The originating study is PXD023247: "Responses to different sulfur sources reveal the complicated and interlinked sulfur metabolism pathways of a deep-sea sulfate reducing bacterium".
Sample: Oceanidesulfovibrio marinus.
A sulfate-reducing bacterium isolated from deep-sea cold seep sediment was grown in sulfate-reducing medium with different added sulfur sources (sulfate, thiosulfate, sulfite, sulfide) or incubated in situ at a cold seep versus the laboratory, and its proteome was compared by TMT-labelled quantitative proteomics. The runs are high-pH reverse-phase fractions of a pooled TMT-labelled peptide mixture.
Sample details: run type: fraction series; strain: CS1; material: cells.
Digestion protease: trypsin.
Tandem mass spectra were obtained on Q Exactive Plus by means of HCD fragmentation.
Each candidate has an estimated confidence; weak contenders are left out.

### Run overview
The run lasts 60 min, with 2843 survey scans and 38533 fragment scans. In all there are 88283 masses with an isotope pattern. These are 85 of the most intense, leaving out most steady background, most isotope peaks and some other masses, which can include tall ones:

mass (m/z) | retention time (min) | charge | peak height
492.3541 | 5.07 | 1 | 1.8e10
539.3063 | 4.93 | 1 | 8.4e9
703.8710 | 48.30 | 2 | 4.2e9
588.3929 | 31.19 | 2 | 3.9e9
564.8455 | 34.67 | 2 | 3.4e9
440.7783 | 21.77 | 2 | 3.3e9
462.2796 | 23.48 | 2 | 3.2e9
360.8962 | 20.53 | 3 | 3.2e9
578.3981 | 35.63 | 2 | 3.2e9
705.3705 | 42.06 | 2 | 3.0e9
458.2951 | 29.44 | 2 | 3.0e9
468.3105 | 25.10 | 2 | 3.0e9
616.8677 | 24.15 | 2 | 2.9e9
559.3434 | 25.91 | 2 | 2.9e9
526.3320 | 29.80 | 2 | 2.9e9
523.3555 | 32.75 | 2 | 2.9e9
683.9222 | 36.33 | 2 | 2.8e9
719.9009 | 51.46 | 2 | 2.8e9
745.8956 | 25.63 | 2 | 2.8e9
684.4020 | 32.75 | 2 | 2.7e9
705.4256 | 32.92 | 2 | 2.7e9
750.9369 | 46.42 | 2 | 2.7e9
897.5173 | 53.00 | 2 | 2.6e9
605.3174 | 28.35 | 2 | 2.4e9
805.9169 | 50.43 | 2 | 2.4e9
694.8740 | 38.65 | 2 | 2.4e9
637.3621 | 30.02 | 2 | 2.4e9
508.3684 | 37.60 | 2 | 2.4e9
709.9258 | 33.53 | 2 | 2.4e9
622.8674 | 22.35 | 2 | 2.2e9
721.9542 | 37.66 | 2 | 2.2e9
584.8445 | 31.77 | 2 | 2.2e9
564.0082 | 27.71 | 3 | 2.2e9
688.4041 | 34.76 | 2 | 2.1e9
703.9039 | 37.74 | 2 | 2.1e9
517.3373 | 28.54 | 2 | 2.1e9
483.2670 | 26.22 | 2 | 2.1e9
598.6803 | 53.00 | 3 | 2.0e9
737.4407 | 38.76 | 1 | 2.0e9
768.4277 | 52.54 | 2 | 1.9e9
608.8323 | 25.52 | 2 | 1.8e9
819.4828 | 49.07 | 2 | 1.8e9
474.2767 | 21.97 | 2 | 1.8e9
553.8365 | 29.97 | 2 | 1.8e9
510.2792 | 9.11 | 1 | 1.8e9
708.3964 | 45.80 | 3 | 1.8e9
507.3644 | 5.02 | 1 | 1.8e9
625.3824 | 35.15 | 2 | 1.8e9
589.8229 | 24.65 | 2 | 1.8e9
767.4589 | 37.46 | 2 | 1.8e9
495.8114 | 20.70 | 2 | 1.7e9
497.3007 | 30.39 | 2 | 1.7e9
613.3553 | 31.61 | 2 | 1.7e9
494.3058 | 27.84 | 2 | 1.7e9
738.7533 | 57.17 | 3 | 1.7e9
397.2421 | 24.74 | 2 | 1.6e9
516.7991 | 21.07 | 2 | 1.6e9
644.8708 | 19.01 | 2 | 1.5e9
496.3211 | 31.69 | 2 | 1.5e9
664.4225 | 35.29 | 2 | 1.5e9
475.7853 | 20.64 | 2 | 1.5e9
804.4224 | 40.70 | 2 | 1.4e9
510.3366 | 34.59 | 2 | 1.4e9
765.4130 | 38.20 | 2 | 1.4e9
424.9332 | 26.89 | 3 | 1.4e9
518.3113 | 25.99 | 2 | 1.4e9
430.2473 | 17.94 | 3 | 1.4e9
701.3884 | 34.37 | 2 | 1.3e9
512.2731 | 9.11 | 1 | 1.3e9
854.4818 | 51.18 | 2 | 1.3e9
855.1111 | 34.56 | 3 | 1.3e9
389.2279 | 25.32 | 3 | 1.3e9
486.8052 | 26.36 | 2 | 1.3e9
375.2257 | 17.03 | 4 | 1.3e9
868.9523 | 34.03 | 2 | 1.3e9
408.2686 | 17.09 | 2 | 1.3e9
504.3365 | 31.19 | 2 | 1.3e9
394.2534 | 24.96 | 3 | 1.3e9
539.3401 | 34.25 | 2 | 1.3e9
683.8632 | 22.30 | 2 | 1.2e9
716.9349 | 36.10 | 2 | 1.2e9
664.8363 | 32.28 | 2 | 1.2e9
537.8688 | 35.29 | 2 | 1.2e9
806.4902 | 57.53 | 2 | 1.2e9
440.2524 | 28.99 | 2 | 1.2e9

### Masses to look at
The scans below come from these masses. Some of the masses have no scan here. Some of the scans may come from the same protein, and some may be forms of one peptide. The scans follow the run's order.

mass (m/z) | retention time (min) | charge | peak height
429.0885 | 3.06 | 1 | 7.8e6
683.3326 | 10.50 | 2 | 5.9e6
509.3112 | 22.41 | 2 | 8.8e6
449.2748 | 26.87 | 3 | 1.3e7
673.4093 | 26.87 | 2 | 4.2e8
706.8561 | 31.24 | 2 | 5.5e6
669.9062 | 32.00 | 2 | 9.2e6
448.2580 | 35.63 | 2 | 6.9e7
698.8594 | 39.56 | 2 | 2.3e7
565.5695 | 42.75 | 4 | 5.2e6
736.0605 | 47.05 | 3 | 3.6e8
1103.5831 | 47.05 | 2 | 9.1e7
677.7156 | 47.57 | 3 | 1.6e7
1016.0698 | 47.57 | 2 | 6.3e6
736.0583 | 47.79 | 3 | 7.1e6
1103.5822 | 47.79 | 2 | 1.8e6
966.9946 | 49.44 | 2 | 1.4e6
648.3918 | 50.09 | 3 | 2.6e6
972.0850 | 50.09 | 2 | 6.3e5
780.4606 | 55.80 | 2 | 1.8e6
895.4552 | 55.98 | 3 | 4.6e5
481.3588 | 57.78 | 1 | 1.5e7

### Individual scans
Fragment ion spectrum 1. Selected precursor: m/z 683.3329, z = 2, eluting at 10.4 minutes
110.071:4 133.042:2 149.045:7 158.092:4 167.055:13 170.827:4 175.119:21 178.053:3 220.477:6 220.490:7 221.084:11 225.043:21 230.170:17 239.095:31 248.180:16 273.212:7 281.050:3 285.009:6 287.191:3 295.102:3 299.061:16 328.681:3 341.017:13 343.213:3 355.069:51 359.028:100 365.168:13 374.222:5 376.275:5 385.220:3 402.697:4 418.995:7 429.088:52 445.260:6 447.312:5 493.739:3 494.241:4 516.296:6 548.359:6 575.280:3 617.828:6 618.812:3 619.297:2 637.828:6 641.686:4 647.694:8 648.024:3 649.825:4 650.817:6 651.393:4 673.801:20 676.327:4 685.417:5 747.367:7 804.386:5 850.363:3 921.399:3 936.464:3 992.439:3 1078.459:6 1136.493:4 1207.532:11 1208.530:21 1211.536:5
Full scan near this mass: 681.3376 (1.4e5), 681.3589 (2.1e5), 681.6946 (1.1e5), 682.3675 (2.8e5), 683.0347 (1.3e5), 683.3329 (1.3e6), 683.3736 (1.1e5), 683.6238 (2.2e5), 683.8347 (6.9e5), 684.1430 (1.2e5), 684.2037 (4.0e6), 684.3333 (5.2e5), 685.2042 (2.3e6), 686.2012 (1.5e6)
What it could be:
#1 (tmt)-GSAAC(cam)AGC(cam)NIR - strong
Assignments:
| m/z | ion |
|---|---|
| 175.119 | y1 +R |
| 619.297 | y5 |
| 850.363 | y7 +C(cam)A |
| 921.399 | y8 +A |
| 992.439 | y9 +A |
| 287.191 | b1 +(tmt)-G |
| 374.222 | b2 +S |
| 445.260 | b3 +A |
| 516.296 | b4 +A |
| 676.327 | b5 +C(cam) |
| 747.367 | b6 +A |
| 804.386 | b7 +G |
| 1078.459 | b9 +C(cam)N |
| 158.092 | y1-NH3 |
| 385.220 | y3-NH3 |
| 133.042 | imm(C(cam)) |
| 230.170 | whole tag |

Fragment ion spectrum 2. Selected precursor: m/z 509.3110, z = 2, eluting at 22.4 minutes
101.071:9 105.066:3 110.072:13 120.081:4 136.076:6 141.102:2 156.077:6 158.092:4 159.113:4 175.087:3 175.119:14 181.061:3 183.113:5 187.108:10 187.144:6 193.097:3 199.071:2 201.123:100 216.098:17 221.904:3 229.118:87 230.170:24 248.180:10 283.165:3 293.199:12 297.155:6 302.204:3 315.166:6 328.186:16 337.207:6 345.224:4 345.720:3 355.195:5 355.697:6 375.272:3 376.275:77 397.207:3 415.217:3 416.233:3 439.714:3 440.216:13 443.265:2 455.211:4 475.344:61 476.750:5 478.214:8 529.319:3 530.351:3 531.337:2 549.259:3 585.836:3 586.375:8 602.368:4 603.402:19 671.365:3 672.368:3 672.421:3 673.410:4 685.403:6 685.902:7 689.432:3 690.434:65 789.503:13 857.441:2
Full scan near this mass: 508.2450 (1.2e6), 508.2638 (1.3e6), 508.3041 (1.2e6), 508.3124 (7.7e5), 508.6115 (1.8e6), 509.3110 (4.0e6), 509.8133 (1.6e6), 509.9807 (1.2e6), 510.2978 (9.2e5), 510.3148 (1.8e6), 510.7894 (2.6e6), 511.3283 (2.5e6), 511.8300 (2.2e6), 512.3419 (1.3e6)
What it could be:
#1 DIVSQVK(tmt) - very strong
Assignments:
| m/z | ion |
|---|---|
| 376.275 | y1 +K(tmt) |
| 475.344 | y2 +V |
| 603.402 | y3 +Q |
| 690.434 | y4 +S |
| 345.720 | y4(2+) |
| 789.503 | y5 +V |
| 229.118 | b2 +DI |
| 328.186 | b3 +V |
| 415.217 | b4 +S |
| 586.375 | y3-NH3 |
| 672.421 | y4-H2O |
| 673.410 | y4-NH3 |
| 337.207 | y4-NH3(2+) |
| 397.207 | b4-H2O |
| 201.123 | a2 |
| 159.113 | int. VS-CO |
| 187.108 | int. VS |
| 216.098 | int. SQ |
| 297.155 | int. VSQ-H2O |
| 315.166 | int. VSQ |
| 101.071 | imm(Q) |
| 230.170 | whole tag |

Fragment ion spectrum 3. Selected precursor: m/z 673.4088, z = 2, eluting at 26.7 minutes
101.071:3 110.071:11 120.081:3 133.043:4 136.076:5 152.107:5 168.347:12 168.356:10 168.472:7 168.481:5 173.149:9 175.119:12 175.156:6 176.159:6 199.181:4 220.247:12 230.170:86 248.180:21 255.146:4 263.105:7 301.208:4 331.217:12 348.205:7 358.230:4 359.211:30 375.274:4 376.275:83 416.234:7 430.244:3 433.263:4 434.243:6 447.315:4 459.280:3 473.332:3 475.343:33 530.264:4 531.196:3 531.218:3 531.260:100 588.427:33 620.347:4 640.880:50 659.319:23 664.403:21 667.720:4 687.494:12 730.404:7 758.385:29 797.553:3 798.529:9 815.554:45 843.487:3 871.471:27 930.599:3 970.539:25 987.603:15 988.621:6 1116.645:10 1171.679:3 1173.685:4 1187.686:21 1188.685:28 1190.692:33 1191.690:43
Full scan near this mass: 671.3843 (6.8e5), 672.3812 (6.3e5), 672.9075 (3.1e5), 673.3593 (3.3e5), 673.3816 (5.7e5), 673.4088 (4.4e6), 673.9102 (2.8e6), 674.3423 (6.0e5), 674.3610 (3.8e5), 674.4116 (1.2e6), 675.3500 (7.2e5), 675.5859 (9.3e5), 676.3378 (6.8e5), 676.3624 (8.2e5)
What it could be:
#1 (tmt)-EGDQVLVK(tmt) - very strong
Assignments:
| m/z | ion |
|---|---|
| 376.275 | y1 +K(tmt) |
| 475.343 | y2 +V |
| 588.427 | y3 +L |
| 687.494 | y4 +V |
| 815.554 | y5 +Q |
| 987.603 | y7 +GD |
| 359.211 | b1 +(tmt)-E |
| 416.234 | b2 +G |
| 531.260 | b3 +D |
| 659.319 | b4 +Q |
| 758.385 | b5 +V |
| 871.471 | b6 +L |
| 970.539 | b7 +V |
| 798.529 | y5-NH3 |
| 331.217 | a1 |
| 664.403 | precursor-H2O(2+) |
| 101.071 | imm(Q) |
| 230.170 | whole tag |

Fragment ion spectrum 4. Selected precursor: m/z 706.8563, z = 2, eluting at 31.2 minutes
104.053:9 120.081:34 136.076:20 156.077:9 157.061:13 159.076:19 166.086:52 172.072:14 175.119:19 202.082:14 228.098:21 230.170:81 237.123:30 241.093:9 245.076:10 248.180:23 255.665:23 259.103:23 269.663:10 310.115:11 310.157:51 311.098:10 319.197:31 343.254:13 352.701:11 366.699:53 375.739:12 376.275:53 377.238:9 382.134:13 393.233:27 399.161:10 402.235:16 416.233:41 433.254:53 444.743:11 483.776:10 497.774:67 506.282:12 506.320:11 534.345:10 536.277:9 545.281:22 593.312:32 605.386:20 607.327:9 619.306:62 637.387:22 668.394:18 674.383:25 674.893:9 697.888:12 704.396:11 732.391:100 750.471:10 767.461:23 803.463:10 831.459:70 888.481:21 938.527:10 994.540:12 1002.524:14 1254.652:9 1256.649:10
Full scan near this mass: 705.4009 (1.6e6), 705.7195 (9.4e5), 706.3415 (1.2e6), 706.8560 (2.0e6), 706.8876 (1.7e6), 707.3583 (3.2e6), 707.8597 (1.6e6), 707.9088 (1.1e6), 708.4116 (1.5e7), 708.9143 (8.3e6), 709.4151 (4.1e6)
What it could be:
#1 (tmt)-GQGM(ox)LVGNSSAF - very strong
Assignments:
| m/z | ion |
|---|---|
| 166.086 | y1 +F |
| 237.123 | y2 +A |
| 619.306 | b4 |
| 732.391 | b5 +L |
| 831.459 | b6 +V |
| 888.481 | b7 +G |
| 1002.524 | b8 +N |
| 668.394 | b5-CH4SO |
| 767.461 | b6-CH4SO |
| 938.527 | b8-CH4SO |
| 704.396 | a5 |
| 803.463 | a6 |
| 241.093 | int. GNS-H2O |
| 259.103 | int. GNS |
| 104.053 | imm(M) |
| 120.081 | imm(F) |
| 230.170 | whole tag |

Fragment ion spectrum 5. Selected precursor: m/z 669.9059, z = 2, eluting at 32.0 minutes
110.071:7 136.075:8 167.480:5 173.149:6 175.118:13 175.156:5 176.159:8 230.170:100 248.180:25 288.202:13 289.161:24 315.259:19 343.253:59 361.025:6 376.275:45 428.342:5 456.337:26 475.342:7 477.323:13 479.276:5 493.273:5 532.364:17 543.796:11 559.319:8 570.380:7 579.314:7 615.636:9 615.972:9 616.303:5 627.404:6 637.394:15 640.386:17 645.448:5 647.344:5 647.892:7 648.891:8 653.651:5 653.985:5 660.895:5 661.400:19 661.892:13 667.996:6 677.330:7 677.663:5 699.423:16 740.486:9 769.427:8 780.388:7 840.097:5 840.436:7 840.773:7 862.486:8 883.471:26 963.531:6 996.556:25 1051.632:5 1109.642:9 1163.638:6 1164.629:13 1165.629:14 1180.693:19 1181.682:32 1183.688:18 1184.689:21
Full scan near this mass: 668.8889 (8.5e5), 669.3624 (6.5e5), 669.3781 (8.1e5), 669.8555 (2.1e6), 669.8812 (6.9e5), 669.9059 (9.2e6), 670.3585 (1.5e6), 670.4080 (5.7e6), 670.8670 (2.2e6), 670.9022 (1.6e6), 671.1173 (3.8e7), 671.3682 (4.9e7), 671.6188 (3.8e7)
What it could be:
#1 (tmt)-LINEYTK(tmt) - very strong
Assignments:
| m/z | ion |
|---|---|
| 376.275 | y1 +K(tmt) |
| 477.323 | y2 +T |
| 640.386 | y3 +Y |
| 769.427 | y4 +E |
| 883.471 | y5 +N |
| 996.556 | y6 +I |
| 343.253 | b1 +(tmt)-L |
| 456.337 | b2 +I |
| 570.380 | b3 +N |
| 699.423 | b4 +E |
| 862.486 | b5 +Y |
| 963.531 | b6 +T |
| 315.259 | a1 |
| 428.342 | a2 |
| 660.895 | precursor-H2O(2+) |
| 136.075 | imm(Y) |
| 230.170 | whole tag |

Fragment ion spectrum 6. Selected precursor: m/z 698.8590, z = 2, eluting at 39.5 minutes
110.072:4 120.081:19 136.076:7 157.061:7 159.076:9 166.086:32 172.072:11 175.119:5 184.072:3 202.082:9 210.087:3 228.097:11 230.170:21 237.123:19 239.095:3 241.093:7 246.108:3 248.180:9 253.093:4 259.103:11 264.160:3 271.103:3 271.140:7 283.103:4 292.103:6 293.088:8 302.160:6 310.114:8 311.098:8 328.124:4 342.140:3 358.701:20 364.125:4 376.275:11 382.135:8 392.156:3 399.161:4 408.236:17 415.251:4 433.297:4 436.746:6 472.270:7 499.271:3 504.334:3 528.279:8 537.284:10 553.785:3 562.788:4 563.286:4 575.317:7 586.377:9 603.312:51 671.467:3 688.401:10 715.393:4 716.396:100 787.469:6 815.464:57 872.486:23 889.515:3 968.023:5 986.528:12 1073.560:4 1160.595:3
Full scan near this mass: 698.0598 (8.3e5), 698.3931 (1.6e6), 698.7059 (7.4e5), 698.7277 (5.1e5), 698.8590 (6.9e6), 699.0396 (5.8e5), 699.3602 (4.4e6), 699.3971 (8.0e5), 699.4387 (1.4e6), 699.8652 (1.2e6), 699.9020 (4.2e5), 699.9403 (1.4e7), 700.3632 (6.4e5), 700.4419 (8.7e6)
Compared with scan 4, this peptide measures about 15.99 Da lighter. Recurring here: scan 4's y1 and y2. Shifted by that mass: scan 4's b4 to 603.312, b5 to 716.396, b6 to 815.464, b7 to 872.486, b8 to 986.528.
What it could be:
#1 (tmt)-GQGMLVGNSSAF - very strong
Assignments:
| m/z | ion |
|---|---|
| 166.086 | y1 +F |
| 237.123 | y2 +A |
| 415.251 | b2 +(tmt)-GQ |
| 472.270 | b3 +G |
| 603.312 | b4 +M |
| 716.396 | b5 +L |
| 815.464 | b6 +V |
| 872.486 | b7 +G |
| 986.528 | b8 +N |
| 1073.560 | b9 +S |
| 1160.595 | b10 +S |
| 575.317 | a4 |
| 688.401 | a5 |
| 787.469 | a6 |
| 159.076 | int. SA |
| 172.072 | int. GN |
| 184.072 | int. NS-H2O |
| 202.082 | int. NS |
| 228.097 | int. SSA-H2O |
| 241.093 | int. GNS-H2O |
| 246.108 | int. SSA |
| 259.103 | int. GNS |
| 271.140 | int. VGN |
| 120.081 | imm(F) |
| 230.170 | whole tag |

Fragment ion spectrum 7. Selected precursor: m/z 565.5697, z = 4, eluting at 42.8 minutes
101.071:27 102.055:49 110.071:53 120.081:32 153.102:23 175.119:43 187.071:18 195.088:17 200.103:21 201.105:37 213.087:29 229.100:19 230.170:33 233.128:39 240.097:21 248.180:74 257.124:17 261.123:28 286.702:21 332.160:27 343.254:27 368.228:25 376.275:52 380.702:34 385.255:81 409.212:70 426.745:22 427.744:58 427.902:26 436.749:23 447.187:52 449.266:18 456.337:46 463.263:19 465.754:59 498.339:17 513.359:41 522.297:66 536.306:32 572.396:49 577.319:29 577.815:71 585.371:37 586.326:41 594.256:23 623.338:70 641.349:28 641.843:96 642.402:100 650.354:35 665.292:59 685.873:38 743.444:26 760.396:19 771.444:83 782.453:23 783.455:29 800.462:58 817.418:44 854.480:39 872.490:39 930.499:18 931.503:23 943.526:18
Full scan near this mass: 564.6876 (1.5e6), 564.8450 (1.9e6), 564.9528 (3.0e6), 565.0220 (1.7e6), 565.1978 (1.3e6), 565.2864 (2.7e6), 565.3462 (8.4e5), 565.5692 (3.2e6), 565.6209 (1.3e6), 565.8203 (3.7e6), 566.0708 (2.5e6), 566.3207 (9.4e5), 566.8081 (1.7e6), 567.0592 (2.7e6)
What it could be: unknown

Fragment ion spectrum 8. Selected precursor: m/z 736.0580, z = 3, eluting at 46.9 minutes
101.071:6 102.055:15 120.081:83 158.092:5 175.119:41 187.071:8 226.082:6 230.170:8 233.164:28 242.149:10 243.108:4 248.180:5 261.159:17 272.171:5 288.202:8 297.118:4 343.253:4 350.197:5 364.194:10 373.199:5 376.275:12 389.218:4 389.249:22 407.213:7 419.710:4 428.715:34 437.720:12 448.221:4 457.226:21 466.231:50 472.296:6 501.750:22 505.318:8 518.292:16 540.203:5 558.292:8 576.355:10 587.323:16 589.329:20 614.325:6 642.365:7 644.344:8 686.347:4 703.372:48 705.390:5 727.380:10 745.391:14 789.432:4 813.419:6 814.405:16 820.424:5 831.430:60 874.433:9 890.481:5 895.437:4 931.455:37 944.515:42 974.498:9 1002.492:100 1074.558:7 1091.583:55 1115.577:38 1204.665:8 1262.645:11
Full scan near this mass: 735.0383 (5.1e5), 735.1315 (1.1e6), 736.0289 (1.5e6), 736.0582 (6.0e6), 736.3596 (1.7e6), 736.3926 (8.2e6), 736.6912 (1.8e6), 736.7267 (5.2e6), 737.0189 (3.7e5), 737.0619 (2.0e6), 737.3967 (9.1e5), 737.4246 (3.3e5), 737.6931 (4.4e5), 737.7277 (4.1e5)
What it could be:
#1 (tmt)-LEDGTEGAIFLQNAETIR - very strong
Assignments:
| m/z | ion |
|---|---|
| 175.119 | y1 +R |
| 288.202 | y2 +I |
| 389.249 | y3 +T |
| 518.292 | y4 +E |
| 589.329 | y5 +A |
| 703.372 | y6 +N |
| 831.430 | y7 +Q |
| 944.515 | y8 +L |
| 1091.583 | y9 +F |
| 1204.665 | y10 +I |
| 343.253 | b1 +(tmt)-L |
| 472.296 | b2 +E |
| 587.323 | b3 +D |
| 644.344 | b4 +G |
| 745.391 | b5 +T |
| 874.433 | b6 +E |
| 931.455 | b7 +G |
| 1002.492 | b8 +A |
| 1115.577 | b9 +I |
| 1262.645 | b10 +F |
| 158.092 | y1-NH3 |
| 686.347 | y6-NH3 |
| 813.419 | y7-H2O |
| 814.405 | y7-NH3 |
| 407.213 | y7-H2O(2+) |
| 1074.558 | y9-NH3 |
| 727.380 | b5-H2O |
| 974.498 | a8 |
| 187.071 | int. EG |
| 233.164 | int. IF-CO |
| 242.149 | int. LQ |
| 243.108 | int. QN |
| 261.159 | int. IF |
| 389.218 | int. FLQ |
| 101.071 | imm(Q) |
| 102.055 | imm(E) |
| 120.081 | imm(F) |
| 230.170 | whole tag |
Looks chimeric with: (tmt)-SPIDFTFDSM(ox)DEAEK(tmt) (3+), giving y1 376.275, y2 505.318, y3 576.355, b4 642.365, b5 789.432, y5 820.424, b6 890.481

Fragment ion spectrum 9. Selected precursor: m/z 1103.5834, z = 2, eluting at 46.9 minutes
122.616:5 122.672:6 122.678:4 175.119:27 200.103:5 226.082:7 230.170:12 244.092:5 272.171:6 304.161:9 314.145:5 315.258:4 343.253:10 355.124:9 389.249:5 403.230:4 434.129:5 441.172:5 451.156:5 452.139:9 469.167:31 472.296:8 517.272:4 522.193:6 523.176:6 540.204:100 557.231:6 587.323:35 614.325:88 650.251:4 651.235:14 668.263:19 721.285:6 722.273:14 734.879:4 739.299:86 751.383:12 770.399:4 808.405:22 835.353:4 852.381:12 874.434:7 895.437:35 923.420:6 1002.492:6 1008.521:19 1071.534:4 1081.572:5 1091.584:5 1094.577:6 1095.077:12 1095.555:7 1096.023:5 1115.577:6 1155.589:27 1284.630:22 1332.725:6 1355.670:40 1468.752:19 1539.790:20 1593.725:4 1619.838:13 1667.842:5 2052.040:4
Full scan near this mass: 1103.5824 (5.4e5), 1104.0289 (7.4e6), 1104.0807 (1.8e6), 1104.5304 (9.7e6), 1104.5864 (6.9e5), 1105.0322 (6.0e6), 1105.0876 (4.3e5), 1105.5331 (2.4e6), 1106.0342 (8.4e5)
The same neutral mass as scan 8, in a different charge state and at about the same time. The peaks in common include scan 8's b2, b3, b6, b8, b9, y1, y3 and y9.
What it could be:
#1 (tmt)-LEDGTEGAIFLQNAETIR - strong
Assignments:
| m/z | ion |
|---|---|
| 175.119 | y1 +R |
| 389.249 | y3 +TI |
| 1091.584 | y9 |
| 1332.725 | y12 +GAI |
| 1619.838 | y15 +GTE |
| 343.253 | b1 +(tmt)-L |
| 472.296 | b2 +E |
| 587.323 | b3 +D |
| 874.434 | b6 +GTE |
| 1002.492 | b8 +GA |
| 1115.577 | b9 +I |
| 315.258 | a1 |
| 1094.577 | precursor-H2O(2+) |
| 230.170 | whole tag |
| 1095.077 | precursor-H2O(2+) 13C |

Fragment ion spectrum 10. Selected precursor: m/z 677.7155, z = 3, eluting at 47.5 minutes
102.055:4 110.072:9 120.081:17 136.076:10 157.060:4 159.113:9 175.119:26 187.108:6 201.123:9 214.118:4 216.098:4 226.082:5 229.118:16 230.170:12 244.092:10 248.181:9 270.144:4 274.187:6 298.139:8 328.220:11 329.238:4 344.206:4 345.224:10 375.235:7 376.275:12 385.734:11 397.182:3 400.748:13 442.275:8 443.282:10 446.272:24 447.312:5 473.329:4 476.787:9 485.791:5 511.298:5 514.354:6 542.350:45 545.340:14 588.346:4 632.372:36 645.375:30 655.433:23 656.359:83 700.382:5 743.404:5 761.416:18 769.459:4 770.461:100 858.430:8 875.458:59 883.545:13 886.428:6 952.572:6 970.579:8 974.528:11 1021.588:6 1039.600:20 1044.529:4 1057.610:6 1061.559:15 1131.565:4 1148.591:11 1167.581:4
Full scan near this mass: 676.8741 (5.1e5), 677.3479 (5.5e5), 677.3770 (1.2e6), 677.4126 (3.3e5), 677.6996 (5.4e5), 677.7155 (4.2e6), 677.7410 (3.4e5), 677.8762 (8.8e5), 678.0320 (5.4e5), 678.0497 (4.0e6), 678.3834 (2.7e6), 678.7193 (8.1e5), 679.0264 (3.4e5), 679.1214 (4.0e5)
What it could be:
#1 (tmt)-VNVLDLSSVNESVTAVR - very strong
Assignments:
| m/z | ion |
|---|---|
| 175.119 | y1 +R |
| 274.187 | y2 +V |
| 345.224 | y3 +A |
| 446.272 | y4 +T |
| 545.340 | y5 +V |
| 632.372 | y6 +S |
| 761.416 | y7 +E |
| 875.458 | y8 +N |
| 974.528 | y9 +V |
| 1061.559 | y10 +S |
| 1148.591 | y11 +S |
| 329.238 | b1 +(tmt)-V |
| 443.282 | b2 +N |
| 542.350 | b3 +V |
| 655.433 | b4 +L |
| 770.461 | b5 +D |
| 883.545 | b6 +L |
| 970.579 | b7 +S |
| 1057.610 | b8 +S |
| 743.404 | y7-H2O |
| 858.430 | y8-NH3 |
| 1044.529 | y10-NH3 |
| 1131.565 | y11-NH3 |
| 952.572 | b7-H2O |
| 1039.600 | b8-H2O |
| 514.354 | a3 |
| 159.113 | int. SV-CO |
| 187.108 | int. SV |
| 201.123 | int. LS |
| 214.118 | int. NV |
| 216.098 | int. NE-CO |
| 226.082 | int. NE-H2O |
| 229.118 | int. LD |
| 244.092 | int. NE |
| 102.055 | imm(E) |
| 230.170 | whole tag |

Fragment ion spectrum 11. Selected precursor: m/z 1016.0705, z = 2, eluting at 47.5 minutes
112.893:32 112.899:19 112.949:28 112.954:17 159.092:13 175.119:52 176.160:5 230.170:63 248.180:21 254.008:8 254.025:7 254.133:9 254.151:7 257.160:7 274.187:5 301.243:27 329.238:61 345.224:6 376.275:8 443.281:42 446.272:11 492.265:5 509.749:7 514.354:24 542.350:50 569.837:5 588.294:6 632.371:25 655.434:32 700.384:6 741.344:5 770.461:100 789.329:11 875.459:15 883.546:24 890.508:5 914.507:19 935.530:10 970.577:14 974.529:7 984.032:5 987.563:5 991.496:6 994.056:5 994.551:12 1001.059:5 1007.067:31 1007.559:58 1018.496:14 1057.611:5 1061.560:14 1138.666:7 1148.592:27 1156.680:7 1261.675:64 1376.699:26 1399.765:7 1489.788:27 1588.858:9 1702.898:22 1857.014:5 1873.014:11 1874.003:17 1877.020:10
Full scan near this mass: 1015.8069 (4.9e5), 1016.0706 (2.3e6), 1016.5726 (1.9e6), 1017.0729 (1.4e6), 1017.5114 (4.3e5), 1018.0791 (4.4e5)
The same neutral mass as scan 10, at another charge and at about the same time. Shared peaks include scan 10's y2, y3, y4, y6, y8, y9, y10 and y11.
What it could be:
#1 (tmt)-VNVLDLSSVNESVTAVR - very strong
Assignments:
| m/z | ion |
|---|---|
| 175.119 | y1 +R |
| 274.187 | y2 +V |
| 345.224 | y3 +A |
| 446.272 | y4 +T |
| 632.371 | y6 +SV |
| 875.459 | y8 +NE |
| 974.529 | y9 +V |
| 1061.560 | y10 +S |
| 1148.592 | y11 +S |
| 1261.675 | y12 +L |
| 1376.699 | y13 +D |
| 1489.788 | y14 +L |
| 1588.858 | y15 +V |
| 1702.898 | y16 +N |
| 329.238 | b1 +(tmt)-V |
| 443.281 | b2 +N |
| 542.350 | b3 +V |
| 655.434 | b4 +L |
| 770.461 | b5 +D |
| 883.546 | b6 +L |
| 970.577 | b7 +S |
| 1057.611 | b8 +S |
| 1156.680 | b9 +V |
| 1399.765 | b11 +NE |
| 1857.014 | b16 |
| 257.160 | y2-NH3 |
| 1138.666 | b9-H2O |
| 301.243 | a1 |
| 514.354 | a3 |
| 1007.067 | precursor-H2O(2+) |
| 1007.559 | precursor-NH3(2+) |
| 230.170 | whole tag |

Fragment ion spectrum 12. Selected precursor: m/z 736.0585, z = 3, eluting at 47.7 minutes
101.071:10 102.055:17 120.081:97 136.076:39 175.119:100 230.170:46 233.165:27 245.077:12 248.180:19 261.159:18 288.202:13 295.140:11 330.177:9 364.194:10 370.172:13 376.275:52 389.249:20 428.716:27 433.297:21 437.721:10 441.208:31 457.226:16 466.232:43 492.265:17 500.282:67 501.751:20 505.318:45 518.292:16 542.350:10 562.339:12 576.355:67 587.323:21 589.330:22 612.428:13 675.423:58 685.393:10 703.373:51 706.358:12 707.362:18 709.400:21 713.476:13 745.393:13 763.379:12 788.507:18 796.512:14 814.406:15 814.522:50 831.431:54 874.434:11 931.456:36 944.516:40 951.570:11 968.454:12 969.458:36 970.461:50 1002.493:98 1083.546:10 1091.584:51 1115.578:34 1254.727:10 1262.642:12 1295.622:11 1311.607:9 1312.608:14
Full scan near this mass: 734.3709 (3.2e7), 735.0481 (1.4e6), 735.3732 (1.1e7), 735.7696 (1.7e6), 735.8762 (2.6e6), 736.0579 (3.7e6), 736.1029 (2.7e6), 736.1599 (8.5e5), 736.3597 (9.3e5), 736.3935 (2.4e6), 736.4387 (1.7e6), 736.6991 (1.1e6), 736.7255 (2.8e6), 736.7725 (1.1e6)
Same neutral mass as scan 9, in a different charge state. The peaks in common include that scan's b3, b6, b8, b9, y1, y3 and y9.
What it could be:
#1 (tmt)-LEDGTEGAIFLQNAETIR - very strong
Assignments:
| m/z | ion |
|---|---|
| 175.119 | y1 +R |
| 288.202 | y2 +I |
| 389.249 | y3 +T |
| 518.292 | y4 +E |
| 589.330 | y5 +A |
| 703.373 | y6 +N |
| 831.431 | y7 +Q |
| 944.516 | y8 +L |
| 1091.584 | y9 +F |
| 587.323 | b3 +(tmt)-LED |
| 745.393 | b5 +GT |
| 874.434 | b6 +E |
| 931.456 | b7 +G |
| 1002.493 | b8 +A |
| 1115.578 | b9 +I |
| 1262.642 | b10 +F |
| 500.282 | y4-H2O |
| 814.406 | y7-NH3 |
| 233.165 | int. IF-CO |
| 245.077 | int. ED |
| 261.159 | int. IF |
| 101.071 | imm(Q) |
| 102.055 | imm(E) |
| 120.081 | imm(F) |
| 230.170 | whole tag |
Looks chimeric with: (tmt)-LGIVTTPGSAQYIVAEK(tmt) (3+), giving y1 376.275, y2 505.318, y3 576.355, b4 612.428, y4 675.423, b5 713.476, y5 788.507, b6 814.522, y6 951.570, b11 1254.727

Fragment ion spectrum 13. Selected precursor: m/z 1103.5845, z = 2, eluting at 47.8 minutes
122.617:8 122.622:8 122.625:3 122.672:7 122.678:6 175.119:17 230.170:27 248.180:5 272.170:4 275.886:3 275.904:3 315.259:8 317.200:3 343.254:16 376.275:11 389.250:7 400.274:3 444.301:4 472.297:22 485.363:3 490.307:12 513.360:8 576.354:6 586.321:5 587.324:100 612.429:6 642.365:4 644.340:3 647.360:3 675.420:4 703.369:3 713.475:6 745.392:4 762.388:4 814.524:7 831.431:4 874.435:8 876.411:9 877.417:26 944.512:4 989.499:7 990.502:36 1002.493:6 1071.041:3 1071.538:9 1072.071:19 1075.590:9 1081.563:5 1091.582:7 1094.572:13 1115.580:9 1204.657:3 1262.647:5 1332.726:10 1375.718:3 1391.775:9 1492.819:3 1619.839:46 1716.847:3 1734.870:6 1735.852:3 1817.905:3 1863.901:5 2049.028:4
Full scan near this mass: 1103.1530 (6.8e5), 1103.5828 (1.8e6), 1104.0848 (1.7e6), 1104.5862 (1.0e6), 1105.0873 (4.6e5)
The same neutral mass as scan 12, in a different charge state and at about the same time. Recurring here: scan 12's b9, b10, y1, y3, y6, y7, y8 and y9.
What it could be:
#1 (tmt)-LEDGTEGAIFLQNAETIR - very strong
Assignments:
| m/z | ion |
|---|---|
| 175.119 | y1 +R |
| 389.250 | y3 +TI |
| 703.369 | y6 +NAE |
| 831.431 | y7 +Q |
| 944.512 | y8 +L |
| 1091.582 | y9 +F |
| 1204.657 | y10 +I |
| 1332.726 | y12 +GA |
| 1619.839 | y15 +GTE |
| 1734.870 | y16 +D |
| 1863.901 | y17 +E |
| 343.254 | b1 +(tmt)-L |
| 472.297 | b2 +E |
| 587.324 | b3 +D |
| 644.340 | b4 +G |
| 745.392 | b5 +T |
| 874.435 | b6 +E |
| 1002.493 | b8 +GA |
| 1115.580 | b9 +I |
| 1262.647 | b10 +F |
| 1375.718 | b11 +L |
| 1817.905 | b15 |
| 1716.847 | y16-H2O |
| 315.259 | a1 |
| 444.301 | a2 |
| 1094.572 | precursor-H2O(2+) |
| 230.170 | whole tag |

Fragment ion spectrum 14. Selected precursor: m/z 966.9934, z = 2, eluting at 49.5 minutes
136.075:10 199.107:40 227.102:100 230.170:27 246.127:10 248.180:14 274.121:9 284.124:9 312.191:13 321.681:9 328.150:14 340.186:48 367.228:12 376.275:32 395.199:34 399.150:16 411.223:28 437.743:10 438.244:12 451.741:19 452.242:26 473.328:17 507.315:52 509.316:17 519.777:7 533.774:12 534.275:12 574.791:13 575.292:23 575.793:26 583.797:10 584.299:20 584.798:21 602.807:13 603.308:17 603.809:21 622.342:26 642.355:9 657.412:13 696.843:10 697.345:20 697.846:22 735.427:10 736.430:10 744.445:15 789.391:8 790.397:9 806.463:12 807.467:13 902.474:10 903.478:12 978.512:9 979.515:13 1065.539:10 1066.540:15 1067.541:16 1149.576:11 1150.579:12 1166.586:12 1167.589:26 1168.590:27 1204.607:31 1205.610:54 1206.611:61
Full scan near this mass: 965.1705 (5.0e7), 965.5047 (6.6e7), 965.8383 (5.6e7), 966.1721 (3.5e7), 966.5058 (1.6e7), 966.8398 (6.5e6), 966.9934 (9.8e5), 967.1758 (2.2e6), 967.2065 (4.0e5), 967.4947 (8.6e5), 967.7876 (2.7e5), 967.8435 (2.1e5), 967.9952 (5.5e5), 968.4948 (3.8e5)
What it could be:
#1 (tmt)-TNVISPEELTDVC(cam)LN - weak
Assignments:
| m/z | ion |
|---|---|
| 657.412 | b4 |
| 744.445 | b5 +S |
| 230.170 | whole tag |

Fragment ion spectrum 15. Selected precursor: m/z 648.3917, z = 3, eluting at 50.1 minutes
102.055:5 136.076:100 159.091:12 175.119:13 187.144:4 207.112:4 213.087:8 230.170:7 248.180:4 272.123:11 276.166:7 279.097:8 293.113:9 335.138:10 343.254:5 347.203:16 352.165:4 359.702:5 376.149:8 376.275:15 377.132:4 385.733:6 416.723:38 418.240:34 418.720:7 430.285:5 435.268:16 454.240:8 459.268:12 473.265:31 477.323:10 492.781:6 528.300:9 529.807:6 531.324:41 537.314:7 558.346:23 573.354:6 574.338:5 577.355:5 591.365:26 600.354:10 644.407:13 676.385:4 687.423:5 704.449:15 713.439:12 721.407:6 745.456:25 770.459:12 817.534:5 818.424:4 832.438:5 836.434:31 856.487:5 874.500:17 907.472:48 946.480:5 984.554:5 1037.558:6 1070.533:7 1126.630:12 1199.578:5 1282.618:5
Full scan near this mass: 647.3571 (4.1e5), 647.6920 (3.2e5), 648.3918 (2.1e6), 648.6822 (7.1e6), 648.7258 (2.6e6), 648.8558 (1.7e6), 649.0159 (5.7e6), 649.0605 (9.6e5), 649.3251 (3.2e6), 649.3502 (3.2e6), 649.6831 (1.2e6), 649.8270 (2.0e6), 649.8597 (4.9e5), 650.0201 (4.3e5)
What it could be:
#1 (tmt)-EQLLGVDAAILNTK(tmt) - very strong
Assignments:
| m/z | ion |
|---|---|
| 376.275 | y1 +K(tmt) |
| 477.323 | y2 +T |
| 591.365 | y3 +N |
| 704.449 | y4 +L |
| 817.534 | y5 +I |
| 600.354 | b3 +(tmt)-EQL |
| 713.439 | b4 +L |
| 770.459 | b5 +G |
| 984.554 | b7 +VD |
| 1126.630 | b9 +AA |
| 573.354 | y3-H2O |
| 574.338 | y3-NH3 |
| 687.423 | y4-NH3 |
| 102.055 | imm(E) |
| 230.170 | whole tag |

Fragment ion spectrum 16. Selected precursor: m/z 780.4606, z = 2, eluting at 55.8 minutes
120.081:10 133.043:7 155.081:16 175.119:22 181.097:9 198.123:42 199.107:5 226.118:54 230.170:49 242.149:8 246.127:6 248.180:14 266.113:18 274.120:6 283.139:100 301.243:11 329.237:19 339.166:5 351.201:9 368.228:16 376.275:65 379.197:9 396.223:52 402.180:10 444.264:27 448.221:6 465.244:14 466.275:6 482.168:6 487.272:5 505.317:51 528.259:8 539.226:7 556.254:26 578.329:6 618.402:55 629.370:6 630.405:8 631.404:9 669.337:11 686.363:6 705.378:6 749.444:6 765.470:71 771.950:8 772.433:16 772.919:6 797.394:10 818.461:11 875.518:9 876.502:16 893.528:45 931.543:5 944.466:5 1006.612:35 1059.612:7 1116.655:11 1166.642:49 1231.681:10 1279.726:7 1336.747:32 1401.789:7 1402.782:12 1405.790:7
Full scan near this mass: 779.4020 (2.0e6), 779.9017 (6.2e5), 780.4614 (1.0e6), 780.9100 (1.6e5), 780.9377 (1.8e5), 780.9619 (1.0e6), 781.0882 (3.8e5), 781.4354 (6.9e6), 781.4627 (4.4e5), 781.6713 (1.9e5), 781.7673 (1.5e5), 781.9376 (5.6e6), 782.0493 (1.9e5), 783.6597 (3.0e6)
What it could be:
#1 (tmt)-VDFNLIAGIAAAR - weak
#2 (tmt)-VDFNIIAGIAAAR - very weak
Assignments (top candidate):
| m/z | ion |
|---|---|
| 175.119 | y1 +R |
| 629.370 | y7 |
| 1116.655 | y11 |
| 1231.681 | y12 +D |
| 329.237 | b1 +(tmt)-V |
| 444.264 | b2 +D |
| 705.378 | b4 +FN |
| 818.461 | b5 +L |
| 931.543 | b6 +I |
| 1059.612 | b8 +AG |
| 301.243 | a1 |
| 771.950 | precursor-NH3(2+) |
| 120.081 | imm(F) |
| 230.170 | whole tag |

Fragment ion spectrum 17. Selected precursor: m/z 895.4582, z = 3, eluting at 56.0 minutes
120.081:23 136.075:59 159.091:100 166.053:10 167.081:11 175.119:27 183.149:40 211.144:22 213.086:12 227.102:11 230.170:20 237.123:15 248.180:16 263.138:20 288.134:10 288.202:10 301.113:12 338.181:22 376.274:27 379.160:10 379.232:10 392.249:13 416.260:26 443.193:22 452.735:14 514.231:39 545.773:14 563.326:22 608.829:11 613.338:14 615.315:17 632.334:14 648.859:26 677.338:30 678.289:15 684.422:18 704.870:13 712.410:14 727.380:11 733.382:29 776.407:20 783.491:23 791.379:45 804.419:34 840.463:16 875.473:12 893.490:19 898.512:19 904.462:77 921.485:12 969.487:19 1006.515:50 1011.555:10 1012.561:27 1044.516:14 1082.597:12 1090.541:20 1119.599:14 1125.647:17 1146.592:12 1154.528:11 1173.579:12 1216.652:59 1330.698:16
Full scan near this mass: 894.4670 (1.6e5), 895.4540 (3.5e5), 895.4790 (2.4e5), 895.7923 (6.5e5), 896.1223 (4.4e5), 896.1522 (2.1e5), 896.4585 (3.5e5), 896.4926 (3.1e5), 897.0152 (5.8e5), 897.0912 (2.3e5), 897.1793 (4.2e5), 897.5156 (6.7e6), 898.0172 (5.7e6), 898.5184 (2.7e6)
What it could be:
#1 (tmt)-M(ox)DADLLWTYNPITTATTDLQR - very strong
Assignments:
| m/z | ion |
|---|---|
| 175.119 | y1 +R |
| 416.260 | y3 +LQ |
| 632.334 | y5 +TD |
| 733.382 | y6 +T |
| 804.419 | y7 +A |
| 1006.515 | y9 +TT |
| 1119.599 | y10 +I |
| 1216.652 | y11 +P |
| 608.829 | y11(2+) |
| 1330.698 | y12 +N |
| 678.289 | b4 |
| 791.379 | b5 +L |
| 904.462 | b6 +L |
| 1090.541 | b7 +W |
| 727.380 | b5-CH4SO |
| 840.463 | b6-CH4SO |
| 1173.579 | b8-H2O |
| 183.149 | int. PI-CO |
| 211.144 | int. PI |
| 288.134 | int. WT |
| 379.160 | int. TYN |
| 136.075 | imm(Y) |
| 159.091 | imm(W) |
| 230.170 | whole tag |
Looks chimeric with: (tmt)-GVLNAVDNINGEIAEAVVGM(ox)NAIR (3+), giving y2 288.202, y6 677.338, b5 684.422, y7 776.407, b6 783.491, y8 875.473, b7 898.512, b8 1012.561, b9 1125.647, y11 1146.592

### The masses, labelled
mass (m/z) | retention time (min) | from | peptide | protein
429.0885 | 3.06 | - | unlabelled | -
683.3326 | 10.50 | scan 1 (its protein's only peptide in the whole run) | (tmt)-GSAAC(cam)AGC(cam)NIR | sbtM (rests on one peptide)
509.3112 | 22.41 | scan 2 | DIVSQVK(tmt) | 3-dehydroquinate synthase II family protein (A0ABX6NH31)
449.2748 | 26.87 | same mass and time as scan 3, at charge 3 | (tmt)-EGDQVLVK(tmt) | 3-dehydroquinate synthase II family protein (A0ABX6NH31)
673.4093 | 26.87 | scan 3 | (tmt)-EGDQVLVK(tmt) | 3-dehydroquinate synthase II family protein (A0ABX6NH31)
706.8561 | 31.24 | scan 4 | (tmt)-GQGM(ox)LVGNSSAF | 3-dehydroquinate synthase II family protein (A0ABX6NH31)
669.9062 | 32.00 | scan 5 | (tmt)-LINEYTK(tmt) | Glycosyltransferase family 1 protein (A0ABX6NJI3)
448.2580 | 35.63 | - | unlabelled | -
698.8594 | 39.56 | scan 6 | (tmt)-GQGMLVGNSSAF | 3-dehydroquinate synthase II family protein (A0ABX6NH31)
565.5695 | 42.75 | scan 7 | unlabelled | -
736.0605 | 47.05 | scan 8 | (tmt)-LEDGTEGAIFLQNAETIR | 3-dehydroquinate synthase II family protein (A0ABX6NH31)
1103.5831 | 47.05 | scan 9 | (tmt)-LEDGTEGAIFLQNAETIR | 3-dehydroquinate synthase II family protein (A0ABX6NH31)
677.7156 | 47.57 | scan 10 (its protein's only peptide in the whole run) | (tmt)-VNVLDLSSVNESVTAVR | PilZ domain-containing protein (A0ABX6NKJ8) (rests on one peptide)
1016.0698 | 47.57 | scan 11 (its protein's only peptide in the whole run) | (tmt)-VNVLDLSSVNESVTAVR | PilZ domain-containing protein (A0ABX6NKJ8) (rests on one peptide)
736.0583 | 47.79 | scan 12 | (tmt)-LEDGTEGAIFLQNAETIR | 3-dehydroquinate synthase II family protein (A0ABX6NH31)
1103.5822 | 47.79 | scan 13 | (tmt)-LEDGTEGAIFLQNAETIR | 3-dehydroquinate synthase II family protein (A0ABX6NH31)
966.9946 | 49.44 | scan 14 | (tmt)-TNVISPEELTDVC(cam)LN (only a guess) | 3-dehydroquinate synthase II family protein (A0ABX6NH31), if the peptide is right
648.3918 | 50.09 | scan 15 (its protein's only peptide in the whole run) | (tmt)-EQLLGVDAAILNTK(tmt) | CinA family protein (A0ABX6NGF2) (rests on one peptide)
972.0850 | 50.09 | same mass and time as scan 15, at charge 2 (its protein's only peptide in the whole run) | (tmt)-EQLLGVDAAILNTK(tmt) | CinA family protein (A0ABX6NGF2) (rests on one peptide)
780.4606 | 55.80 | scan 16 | (tmt)-VDFNLIAGIAAAR (I or L uncertain) | Glycosyltransferase family 1 protein (A0ABX6NJI3)
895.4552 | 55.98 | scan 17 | (tmt)-M(ox)DADLLWTYNPITTATTDLQR | Glycosyltransferase family 1 protein (A0ABX6NJI3)
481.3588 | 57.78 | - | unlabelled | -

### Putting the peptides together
- Scans 2, 3, 4, 6, 8, 9, 12 and 13: 4 peptides of 3-dehydroquinate synthase II family protein (E8L03_13390, A0ABX6NH31). These scans cover residues 132-138, 174-185, 265-282 and 298-305 of its 324 residues. Scan 14 may belong here too.
- Scans 5, 16 and 17: 3 peptides of Glycosyltransferase family 1 protein (E8L03_13040, A0ABX6NJI3). These scans cover residues 122-142, 242-254 and 309-315 of its 400 residues.